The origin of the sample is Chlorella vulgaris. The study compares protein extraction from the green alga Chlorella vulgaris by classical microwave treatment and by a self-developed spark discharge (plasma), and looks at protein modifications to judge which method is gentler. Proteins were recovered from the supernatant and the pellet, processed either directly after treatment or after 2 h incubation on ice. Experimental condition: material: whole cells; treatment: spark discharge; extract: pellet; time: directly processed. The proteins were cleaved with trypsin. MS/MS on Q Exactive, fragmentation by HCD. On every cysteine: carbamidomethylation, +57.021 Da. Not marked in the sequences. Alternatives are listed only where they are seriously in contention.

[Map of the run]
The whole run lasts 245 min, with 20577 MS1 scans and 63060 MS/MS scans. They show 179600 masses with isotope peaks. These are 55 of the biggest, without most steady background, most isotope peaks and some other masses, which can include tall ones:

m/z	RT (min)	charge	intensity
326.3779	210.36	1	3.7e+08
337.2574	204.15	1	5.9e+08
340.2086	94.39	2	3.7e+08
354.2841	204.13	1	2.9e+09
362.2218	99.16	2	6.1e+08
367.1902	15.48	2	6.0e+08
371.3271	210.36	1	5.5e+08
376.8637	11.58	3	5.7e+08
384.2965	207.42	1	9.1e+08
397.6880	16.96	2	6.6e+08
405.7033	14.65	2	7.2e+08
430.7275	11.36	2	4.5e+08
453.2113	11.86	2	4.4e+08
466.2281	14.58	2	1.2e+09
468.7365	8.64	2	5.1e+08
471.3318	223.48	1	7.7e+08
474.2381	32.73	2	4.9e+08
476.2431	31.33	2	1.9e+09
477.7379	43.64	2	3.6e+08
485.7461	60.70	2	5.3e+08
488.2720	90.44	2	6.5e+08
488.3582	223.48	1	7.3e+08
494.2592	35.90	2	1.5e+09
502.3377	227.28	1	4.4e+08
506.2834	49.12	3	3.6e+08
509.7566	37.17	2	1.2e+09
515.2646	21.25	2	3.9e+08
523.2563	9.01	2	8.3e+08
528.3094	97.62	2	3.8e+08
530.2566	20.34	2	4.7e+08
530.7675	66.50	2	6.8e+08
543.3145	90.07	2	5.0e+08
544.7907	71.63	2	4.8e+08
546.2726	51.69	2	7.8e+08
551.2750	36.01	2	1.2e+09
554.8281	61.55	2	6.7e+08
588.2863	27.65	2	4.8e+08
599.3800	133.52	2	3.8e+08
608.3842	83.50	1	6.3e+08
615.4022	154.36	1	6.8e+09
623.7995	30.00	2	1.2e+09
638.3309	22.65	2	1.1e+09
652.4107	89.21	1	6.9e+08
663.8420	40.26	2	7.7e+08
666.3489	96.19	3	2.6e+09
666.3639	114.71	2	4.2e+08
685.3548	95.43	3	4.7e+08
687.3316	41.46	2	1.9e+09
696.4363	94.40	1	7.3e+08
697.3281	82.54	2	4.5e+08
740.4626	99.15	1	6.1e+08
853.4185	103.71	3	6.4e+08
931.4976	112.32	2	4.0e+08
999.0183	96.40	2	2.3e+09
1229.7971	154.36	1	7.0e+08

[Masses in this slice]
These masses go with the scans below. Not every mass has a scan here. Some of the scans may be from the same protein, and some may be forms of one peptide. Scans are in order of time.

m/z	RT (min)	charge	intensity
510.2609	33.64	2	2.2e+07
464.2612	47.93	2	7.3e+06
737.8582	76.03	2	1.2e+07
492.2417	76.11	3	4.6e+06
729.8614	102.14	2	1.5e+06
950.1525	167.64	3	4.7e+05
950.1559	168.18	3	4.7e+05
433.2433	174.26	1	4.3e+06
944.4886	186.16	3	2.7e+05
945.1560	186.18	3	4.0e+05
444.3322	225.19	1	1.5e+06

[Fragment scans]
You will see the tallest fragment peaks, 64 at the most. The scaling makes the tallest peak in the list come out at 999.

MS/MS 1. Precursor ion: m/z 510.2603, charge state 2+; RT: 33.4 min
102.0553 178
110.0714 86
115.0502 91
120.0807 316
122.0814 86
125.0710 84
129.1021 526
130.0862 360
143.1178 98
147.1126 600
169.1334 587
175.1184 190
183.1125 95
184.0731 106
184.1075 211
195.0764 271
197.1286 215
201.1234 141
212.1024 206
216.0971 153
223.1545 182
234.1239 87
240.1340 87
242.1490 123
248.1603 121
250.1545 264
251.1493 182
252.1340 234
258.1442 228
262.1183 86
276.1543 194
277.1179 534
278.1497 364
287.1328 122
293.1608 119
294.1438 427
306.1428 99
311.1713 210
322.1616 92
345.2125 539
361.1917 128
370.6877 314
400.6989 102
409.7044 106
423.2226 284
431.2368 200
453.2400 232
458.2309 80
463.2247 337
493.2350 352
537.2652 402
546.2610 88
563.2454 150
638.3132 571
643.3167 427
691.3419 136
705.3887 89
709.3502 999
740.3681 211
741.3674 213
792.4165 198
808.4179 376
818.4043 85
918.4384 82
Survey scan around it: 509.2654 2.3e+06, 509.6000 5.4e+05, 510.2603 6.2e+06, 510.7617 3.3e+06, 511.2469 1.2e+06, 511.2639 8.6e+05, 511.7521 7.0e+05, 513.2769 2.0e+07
Leading candidate: NPVATNFEK
Match confidence: 99%
Source protein: Photosystem I P700 chlorophyll a apoprotein A1 (psaA, P56341)
Peak labels:
709.35 y6
147.11 y1
169.13 PV-CO internal
638.31 y5
277.12 FE internal
129.10 y1-H2O
294.14 b3-NH3
537.27 y4
808.42 y7
130.09 y1-NH3
120.08 immonium F
423.22 y3
195.08 b2-NH3
453.24 y8 2+
258.14 y2-H2O
197.13 PV internal
184.11 a2
311.17 b3
212.10 b2
276.15 y2
102.06 immonium E
216.10 TN internal
691.34 y6-H2O
287.13 ATN internal
293.16 b3-H2O
234.12 NF-CO internal
262.12 NF internal

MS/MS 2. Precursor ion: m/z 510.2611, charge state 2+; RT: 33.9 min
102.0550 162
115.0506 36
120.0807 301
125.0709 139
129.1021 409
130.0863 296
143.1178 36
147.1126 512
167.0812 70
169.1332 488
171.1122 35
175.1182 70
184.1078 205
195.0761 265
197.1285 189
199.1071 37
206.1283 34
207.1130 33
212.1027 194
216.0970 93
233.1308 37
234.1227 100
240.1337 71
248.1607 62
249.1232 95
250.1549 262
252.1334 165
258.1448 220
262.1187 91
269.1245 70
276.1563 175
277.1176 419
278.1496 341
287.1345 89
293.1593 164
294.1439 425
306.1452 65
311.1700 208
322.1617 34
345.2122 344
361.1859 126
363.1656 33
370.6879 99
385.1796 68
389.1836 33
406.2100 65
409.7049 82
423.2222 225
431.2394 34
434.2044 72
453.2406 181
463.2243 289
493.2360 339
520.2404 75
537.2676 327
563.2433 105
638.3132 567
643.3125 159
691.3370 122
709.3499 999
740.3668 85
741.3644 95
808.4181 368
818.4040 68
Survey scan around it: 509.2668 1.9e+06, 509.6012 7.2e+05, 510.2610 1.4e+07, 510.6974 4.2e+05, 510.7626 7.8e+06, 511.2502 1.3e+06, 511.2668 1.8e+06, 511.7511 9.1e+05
Same precursor as scan 1. Recurring here: scan 1's y1, y2, y3, y4, y5, y6, y7 and y8 2+.
Leading candidate: NPVATNFEK
Match confidence: 99%
Source protein: Photosystem I P700 chlorophyll a apoprotein A1 (psaA, P56341)
Peak labels:
709.35 y6
638.31 y5
147.11 y1
169.13 PV-CO internal
294.14 b3-NH3
277.12 FE internal
129.10 y1-H2O
808.42 y7
537.27 y4
120.08 immonium F
130.09 y1-NH3
195.08 b2-NH3
423.22 y3
258.14 y2-H2O
311.17 b3
184.11 a2
212.10 b2
197.13 PV internal
453.24 y8 2+
276.16 y2
293.16 b3-H2O
102.06 immonium E
691.34 y6-H2O
234.12 NF-CO internal
249.12 FE-CO internal
216.10 TN internal
262.12 NF internal
287.13 ATN internal
520.24 y4-NH3
434.20 ATNF internal
269.12 ATN-H2O internal
143.12 VA-CO internal
171.11 VA internal
363.17 TNF internal

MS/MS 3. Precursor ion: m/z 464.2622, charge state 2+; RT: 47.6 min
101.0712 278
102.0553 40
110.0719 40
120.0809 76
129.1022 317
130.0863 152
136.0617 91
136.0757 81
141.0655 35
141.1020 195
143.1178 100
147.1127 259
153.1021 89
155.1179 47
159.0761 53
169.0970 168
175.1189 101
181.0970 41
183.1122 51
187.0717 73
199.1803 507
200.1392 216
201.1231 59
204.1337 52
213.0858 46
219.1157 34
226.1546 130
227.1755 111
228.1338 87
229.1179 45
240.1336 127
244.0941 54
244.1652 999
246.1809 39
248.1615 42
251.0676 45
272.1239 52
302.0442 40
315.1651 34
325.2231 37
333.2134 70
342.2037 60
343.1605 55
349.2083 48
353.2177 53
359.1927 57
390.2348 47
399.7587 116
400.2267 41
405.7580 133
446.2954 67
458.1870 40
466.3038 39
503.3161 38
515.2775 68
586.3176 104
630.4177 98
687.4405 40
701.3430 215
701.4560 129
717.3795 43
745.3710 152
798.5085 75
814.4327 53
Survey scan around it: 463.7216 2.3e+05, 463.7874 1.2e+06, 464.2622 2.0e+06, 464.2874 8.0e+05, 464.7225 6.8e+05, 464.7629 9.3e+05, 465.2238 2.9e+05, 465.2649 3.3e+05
Leading candidate: LLDAGVDPK
Match confidence: 99%
Source protein: Photosystem I P700 chlorophyll a apoprotein A1 (psaA, P56341)
Peak labels:
244.17 y2
199.18 a2
129.10 y1-H2O
147.11 y1
701.34 y7
130.09 y1-NH3
226.15 y2-H2O
227.18 b2
586.32 y6
228.13 AGV internal
515.28 y5
342.20 b3
359.19 y3
343.16 DAGV internal
244.09 DAG internal
814.43 y8
272.12 GVD internal

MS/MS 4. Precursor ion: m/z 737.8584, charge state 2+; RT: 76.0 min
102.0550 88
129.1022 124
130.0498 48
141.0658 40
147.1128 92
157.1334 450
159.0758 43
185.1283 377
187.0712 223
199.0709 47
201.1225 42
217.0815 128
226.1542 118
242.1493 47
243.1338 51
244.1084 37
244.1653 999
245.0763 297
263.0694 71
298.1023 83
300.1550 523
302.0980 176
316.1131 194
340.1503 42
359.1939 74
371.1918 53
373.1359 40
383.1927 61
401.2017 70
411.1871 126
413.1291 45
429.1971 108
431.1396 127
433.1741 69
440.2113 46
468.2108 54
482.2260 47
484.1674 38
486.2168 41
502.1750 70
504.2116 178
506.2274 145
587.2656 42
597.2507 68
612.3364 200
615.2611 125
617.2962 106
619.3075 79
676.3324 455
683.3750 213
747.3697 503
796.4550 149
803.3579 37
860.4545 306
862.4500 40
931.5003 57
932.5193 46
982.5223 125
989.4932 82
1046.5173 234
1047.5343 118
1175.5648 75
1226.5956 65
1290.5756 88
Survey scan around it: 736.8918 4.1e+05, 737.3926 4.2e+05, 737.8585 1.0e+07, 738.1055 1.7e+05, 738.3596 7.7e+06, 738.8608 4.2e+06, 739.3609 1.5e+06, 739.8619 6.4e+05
Leading candidate: LADEGELAGLM(+15.99)DPK
Match confidence: 99%
Source protein: Glycine cleavage system H protein (D9Q98_002090, A0A9D4Z0K7)
Peak labels:
244.17 y2
300.16 b3
747.37 y7
676.33 y6
157.13 a2
185.13 b2
860.45 y8
245.08 DE internal
1046.52 y10
187.07 AD internal
683.38 y7-CH4SO
612.34 y6-CH4SO
316.11 ADE internal
302.10 DEG internal
796.46 y8-CH4SO
506.23 y4
217.08 DE-CO internal
431.14 DEGE internal
411.19 b4-H2O
615.26 b6
982.52 y10-CH4SO
129.10 y1-H2O
226.15 y2-H2O
429.20 b4
147.11 y1
1290.58 y12
102.06 immonium E
298.10 ADE-H2O internal
989.49 y9
619.31 y5
1175.56 y11
359.19 y3
263.07 M(+15.99)D internal
401.20 a4
433.17 GLM(+15.99)D internal
597.25 b6-H2O
1226.60 y12-CH4SO
468.21 b5-H2O
371.19 GELA internal
243.13 EL internal
242.15 LAG internal
159.08 AD-CO internal
587.27 a6
486.22 b5
373.14 ADEG internal

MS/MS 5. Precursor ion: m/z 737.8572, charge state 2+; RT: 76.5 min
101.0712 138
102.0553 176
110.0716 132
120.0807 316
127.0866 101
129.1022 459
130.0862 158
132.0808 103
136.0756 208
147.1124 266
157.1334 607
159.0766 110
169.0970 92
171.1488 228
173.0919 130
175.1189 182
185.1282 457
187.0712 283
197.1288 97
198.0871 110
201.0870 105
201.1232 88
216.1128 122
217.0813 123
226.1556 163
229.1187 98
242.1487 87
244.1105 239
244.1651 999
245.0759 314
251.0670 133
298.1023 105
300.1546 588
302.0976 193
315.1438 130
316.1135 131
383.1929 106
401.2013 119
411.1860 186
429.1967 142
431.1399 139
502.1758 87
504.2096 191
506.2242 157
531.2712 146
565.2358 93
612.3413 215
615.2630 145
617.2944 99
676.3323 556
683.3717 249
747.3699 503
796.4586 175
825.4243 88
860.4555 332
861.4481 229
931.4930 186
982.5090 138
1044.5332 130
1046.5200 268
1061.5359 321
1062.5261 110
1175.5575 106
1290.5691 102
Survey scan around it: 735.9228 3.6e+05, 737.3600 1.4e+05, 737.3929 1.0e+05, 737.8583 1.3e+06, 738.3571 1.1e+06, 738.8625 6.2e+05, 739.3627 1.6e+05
The same precursor as scan 4. Shared peaks include that scan's y1, y2, y4, y6, y7, y8, y10 and y11.
Leading candidate: LADEGELAGLM(+15.99)DPK
Match confidence: 99%
Source protein: Glycine cleavage system H protein (D9Q98_002090, A0A9D4Z0K7)
Peak labels:
244.17 y2
157.13 a2
300.15 b3
676.33 y6
747.37 y7
129.10 y1-H2O
185.13 b2
860.46 y8
245.08 DE internal
187.07 AD internal
1046.52 y10
147.11 y1
683.37 y7-CH4SO
302.10 DEG internal
411.19 b4-H2O
102.06 immonium E
796.46 y8-CH4SO
226.16 y2-H2O
130.09 y1-NH3
506.22 y4
615.26 b6
429.20 b4
431.14 DEGE internal
316.11 ADE internal
217.08 DE-CO internal
401.20 a4
159.08 AD-CO internal
1175.56 y11
298.10 ADE-H2O internal
242.15 LAG internal

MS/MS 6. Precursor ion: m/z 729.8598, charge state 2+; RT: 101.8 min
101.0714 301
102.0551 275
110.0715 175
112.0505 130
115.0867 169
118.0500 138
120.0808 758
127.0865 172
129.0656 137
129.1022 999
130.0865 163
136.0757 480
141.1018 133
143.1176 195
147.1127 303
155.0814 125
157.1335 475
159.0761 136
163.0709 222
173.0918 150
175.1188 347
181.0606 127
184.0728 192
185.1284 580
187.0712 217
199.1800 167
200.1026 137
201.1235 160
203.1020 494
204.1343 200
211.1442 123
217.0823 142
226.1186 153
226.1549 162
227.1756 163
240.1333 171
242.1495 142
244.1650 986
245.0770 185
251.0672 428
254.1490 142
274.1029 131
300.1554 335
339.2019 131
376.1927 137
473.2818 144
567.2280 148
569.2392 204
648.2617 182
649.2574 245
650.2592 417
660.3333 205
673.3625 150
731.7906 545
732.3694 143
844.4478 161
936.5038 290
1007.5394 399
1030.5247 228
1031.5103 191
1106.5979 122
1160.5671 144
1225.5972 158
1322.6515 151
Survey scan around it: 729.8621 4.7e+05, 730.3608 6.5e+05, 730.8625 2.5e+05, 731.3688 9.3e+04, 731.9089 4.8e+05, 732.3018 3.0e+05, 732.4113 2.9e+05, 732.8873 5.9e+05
Relative to scan 5, the neutral mass is about 15.99 Da lighter. Recurring here: scan 5's b2, b3, y1 and y2. Shifted by that mass: scan 5's y6 to 660.33, y10 to 1030.52.
Leading candidate: LADEGELAGLMDPK
Match confidence: 99%
Source protein: Glycine cleavage system H protein (D9Q98_002090, A0A9D4Z0K7)
Peak labels:
129.10 y1-H2O
244.17 y2
185.13 b2
157.13 a2
300.16 b3
147.11 y1
102.06 immonium E
1030.52 y10
660.33 y6
130.09 y1-NH3
226.15 y2-H2O
242.15 LAG internal

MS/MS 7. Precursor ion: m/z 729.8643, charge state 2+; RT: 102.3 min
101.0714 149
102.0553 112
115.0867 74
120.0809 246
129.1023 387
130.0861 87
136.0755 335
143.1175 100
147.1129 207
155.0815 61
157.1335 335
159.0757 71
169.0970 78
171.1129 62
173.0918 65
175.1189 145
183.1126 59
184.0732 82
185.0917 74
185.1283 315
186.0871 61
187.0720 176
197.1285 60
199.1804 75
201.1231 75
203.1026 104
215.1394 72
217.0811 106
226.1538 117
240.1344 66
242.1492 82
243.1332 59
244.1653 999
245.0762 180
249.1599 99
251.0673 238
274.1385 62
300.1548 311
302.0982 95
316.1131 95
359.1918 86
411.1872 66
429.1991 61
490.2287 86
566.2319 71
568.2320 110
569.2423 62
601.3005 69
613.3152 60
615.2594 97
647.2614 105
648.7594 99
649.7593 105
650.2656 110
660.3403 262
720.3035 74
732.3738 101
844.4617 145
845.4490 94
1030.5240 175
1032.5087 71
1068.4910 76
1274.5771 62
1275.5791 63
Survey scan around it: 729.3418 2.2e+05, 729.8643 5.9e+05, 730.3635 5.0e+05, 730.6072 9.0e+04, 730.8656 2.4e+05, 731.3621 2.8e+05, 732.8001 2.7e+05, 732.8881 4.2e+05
The same precursor as scan 6. The peaks in common include that scan's b2, b3, y1, y2, y6 and y10.
Leading candidate: LADEGELAGLMDPK
Match confidence: 99%
Source protein: Glycine cleavage system H protein (D9Q98_002090, A0A9D4Z0K7)
Peak labels:
244.17 y2
129.10 y1-H2O
157.13 a2
185.13 b2
300.15 b3
660.34 y6
147.11 y1
1030.52 y10
844.46 y8
226.15 y2-H2O
102.06 immonium E
615.26 b6
302.10 DEG internal
316.11 ADE internal
130.09 y1-NH3
359.19 y3
490.23 y4
242.15 LAG internal
411.19 b4-H2O
1275.58 y12 13C
1274.58 y12
429.20 b4

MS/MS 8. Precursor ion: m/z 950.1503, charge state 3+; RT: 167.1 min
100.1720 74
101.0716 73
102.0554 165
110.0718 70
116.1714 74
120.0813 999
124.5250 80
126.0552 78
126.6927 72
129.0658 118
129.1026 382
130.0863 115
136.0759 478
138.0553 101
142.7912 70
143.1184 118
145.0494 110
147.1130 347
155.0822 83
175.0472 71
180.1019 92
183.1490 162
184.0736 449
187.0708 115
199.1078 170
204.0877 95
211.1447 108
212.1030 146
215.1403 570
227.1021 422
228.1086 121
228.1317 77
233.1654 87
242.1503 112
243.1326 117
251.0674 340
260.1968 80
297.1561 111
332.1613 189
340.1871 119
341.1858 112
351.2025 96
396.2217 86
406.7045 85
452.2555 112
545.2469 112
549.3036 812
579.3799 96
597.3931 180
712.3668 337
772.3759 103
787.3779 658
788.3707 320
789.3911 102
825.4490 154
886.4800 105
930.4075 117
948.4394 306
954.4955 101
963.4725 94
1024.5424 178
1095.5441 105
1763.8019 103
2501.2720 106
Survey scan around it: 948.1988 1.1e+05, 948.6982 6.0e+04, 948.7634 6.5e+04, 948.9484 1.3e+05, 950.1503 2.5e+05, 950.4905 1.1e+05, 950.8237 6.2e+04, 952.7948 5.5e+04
Leading candidate: EIPLPHEFLFNPELM(+15.99)AQLYPSFAK at M+1
Match confidence: 65%
Other possibilities: EIPLPHEFLFN(+0.98)PELM(+15.99)AQLYPSFAK [20%]
Either deamidation, or the instrument picked a heavier isotope.
Source protein: Photosystem I P700 chlorophyll a apoprotein A1 (psaA, P56341)
Peak labels (top candidate):
120.08 immonium F
549.30 y5
215.14 a2
136.08 immonium Y
129.10 y1-H2O
147.11 y1
712.37 y6
332.16 LM(+15.99)A internal
1024.54 y9
102.06 a1
825.45 y7
340.19 b3
243.13 b2
130.09 y1-NH3
452.26 y4
101.07 immonium Q
110.07 immonium H

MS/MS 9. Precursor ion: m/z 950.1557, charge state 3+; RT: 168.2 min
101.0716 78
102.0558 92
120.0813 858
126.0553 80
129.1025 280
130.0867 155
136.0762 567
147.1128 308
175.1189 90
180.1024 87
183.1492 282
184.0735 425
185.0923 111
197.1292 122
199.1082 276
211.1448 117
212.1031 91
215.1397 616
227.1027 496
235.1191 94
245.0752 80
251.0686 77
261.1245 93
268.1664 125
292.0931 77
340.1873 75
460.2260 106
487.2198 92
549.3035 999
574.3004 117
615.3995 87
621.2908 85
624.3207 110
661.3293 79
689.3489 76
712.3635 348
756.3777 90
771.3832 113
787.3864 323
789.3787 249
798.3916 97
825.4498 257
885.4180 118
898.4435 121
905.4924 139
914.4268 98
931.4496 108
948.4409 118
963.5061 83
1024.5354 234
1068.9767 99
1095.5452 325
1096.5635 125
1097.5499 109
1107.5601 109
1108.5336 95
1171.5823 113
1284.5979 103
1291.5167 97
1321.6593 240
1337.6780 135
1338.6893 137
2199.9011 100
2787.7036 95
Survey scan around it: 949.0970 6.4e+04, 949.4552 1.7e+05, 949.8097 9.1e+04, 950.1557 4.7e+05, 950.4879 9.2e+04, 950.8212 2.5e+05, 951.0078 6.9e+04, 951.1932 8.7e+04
Leading candidate: EIPLPHEFLFNPELM(+15.99)AQLYPSFAK at M+1
Match confidence: 85%
Source protein: Photosystem I P700 chlorophyll a apoprotein A1 (psaA, P56341)
Peak labels:
549.30 y5
120.08 immonium F
215.14 a2
136.08 immonium Y
227.10 PE internal
712.36 y6
147.11 y1
183.15 IP-CO internal
129.10 y1-H2O
199.11 PE-CO internal
825.45 y7
130.09 y1-NH3
1338.69 b11 13C
1337.68 b11
574.30 PLPHE internal
211.14 IP internal
771.38 PHEFLF internal
1171.58 y10
185.09 PS internal
460.23 LM(+15.99)AQ internal
235.12 PH internal
261.12 LM(+15.99) internal
102.06 a1
487.22 PELM(+15.99) internal
212.10 NP internal
101.07 immonium Q
340.19 b3

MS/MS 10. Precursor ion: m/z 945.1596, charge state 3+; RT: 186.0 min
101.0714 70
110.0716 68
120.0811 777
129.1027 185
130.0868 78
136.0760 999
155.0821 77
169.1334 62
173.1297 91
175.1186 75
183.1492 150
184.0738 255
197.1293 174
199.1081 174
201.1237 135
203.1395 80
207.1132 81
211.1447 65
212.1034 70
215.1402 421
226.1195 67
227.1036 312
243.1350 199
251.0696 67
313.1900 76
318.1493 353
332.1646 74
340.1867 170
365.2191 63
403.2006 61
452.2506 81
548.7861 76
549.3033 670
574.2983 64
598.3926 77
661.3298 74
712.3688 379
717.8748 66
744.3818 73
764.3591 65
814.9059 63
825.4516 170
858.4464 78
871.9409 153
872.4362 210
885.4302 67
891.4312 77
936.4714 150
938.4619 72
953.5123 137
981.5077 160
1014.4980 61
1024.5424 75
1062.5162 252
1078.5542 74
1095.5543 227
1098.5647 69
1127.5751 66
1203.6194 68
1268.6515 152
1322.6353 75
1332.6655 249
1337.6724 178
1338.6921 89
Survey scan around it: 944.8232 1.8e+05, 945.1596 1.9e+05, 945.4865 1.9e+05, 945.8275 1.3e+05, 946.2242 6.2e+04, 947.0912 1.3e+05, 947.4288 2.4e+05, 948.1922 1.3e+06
Leading candidate: EIPLPHEFLFNPELMAQLYPSFAK at M+2
Match confidence: 98%
Source protein: Photosystem I P700 chlorophyll a apoprotein A1 (psaA, P56341)
Peak labels:
136.08 immonium Y
120.08 immonium F
549.30 y5
215.14 a2
712.37 y6
227.10 PE internal
243.14 b2
129.10 y1-H2O
1337.67 b11
199.11 PE-CO internal
825.45 y7
340.19 b3
183.15 IP-CO internal
936.47 y8-NH3
953.51 y8
201.12 y2-NH3
452.25 y4
130.09 y1-NH3
313.19 AQL internal
1024.54 y9
101.07 immonium Q
212.10 NP internal
110.07 immonium H
717.87 b12 2+
211.14 IP internal
574.30 PLPHE internal
365.22 y3
403.20 PSFA internal

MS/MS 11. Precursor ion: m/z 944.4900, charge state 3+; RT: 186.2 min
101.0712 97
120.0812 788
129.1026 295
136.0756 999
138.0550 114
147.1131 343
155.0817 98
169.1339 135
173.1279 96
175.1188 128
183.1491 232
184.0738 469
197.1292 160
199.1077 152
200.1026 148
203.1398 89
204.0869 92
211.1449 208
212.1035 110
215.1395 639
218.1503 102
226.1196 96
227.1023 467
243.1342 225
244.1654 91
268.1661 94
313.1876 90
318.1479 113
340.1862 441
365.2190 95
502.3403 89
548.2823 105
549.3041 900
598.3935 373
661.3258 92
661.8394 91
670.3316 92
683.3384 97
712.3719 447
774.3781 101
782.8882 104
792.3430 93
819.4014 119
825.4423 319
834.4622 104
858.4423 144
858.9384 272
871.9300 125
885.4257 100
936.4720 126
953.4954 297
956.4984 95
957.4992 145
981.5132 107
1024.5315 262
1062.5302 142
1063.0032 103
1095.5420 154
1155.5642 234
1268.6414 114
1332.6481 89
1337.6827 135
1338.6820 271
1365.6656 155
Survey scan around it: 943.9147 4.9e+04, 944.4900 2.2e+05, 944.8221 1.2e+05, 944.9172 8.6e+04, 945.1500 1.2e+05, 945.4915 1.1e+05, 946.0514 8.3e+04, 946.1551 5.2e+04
Leading candidate: EIPLPHEFLFNPELMAQLYPSFAK
Match confidence: 99%
Source protein: Photosystem I P700 chlorophyll a apoprotein A1 (psaA, P56341)
Peak labels:
136.08 immonium Y
549.30 y5
120.08 immonium F
215.14 a2
227.10 PE internal
712.37 y6
340.19 b3
147.11 y1
825.44 y7
953.50 y8
129.10 y1-H2O
1024.53 y9
1155.56 y10
183.15 IP-CO internal
243.13 b2
211.14 IP internal
199.11 PE-CO internal
200.10 AQ internal
1337.68 b11
936.47 y8-NH3
212.10 NP internal
218.15 y2
101.07 immonium Q
365.22 y3
313.19 AQL internal

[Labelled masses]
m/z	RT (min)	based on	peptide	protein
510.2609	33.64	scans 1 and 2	NPVATNFEK	psaA
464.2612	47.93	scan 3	LLDAGVDPK	psaA
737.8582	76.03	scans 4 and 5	LADEGELAGLM(+15.99)DPK	Glycine cleavage system H protein (A0A9D4Z0K7)
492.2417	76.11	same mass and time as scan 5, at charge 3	LADEGELAGLM(+15.99)DPK	Glycine cleavage system H protein (A0A9D4Z0K7)
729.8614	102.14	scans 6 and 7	LADEGELAGLMDPK	Glycine cleavage system H protein (A0A9D4Z0K7)
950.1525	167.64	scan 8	EIPLPHEFLFNPELM(+15.99)AQLYPSFAK at M+1 (uncertain)	psaA
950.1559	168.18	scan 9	EIPLPHEFLFNPELM(+15.99)AQLYPSFAK at M+1	psaA
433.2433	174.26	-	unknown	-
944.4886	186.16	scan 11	EIPLPHEFLFNPELMAQLYPSFAK	psaA
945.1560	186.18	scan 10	EIPLPHEFLFNPELMAQLYPSFAK at M+2	psaA
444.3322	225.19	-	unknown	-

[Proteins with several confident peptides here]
- Scans 1, 2, 3, 8, 9, 10 and 11: 3 peptides of Photosystem I P700 chlorophyll a apoprotein A1 (psaA, P56341). These scans cover residues 20-28 and 227-259 of its 751 residues.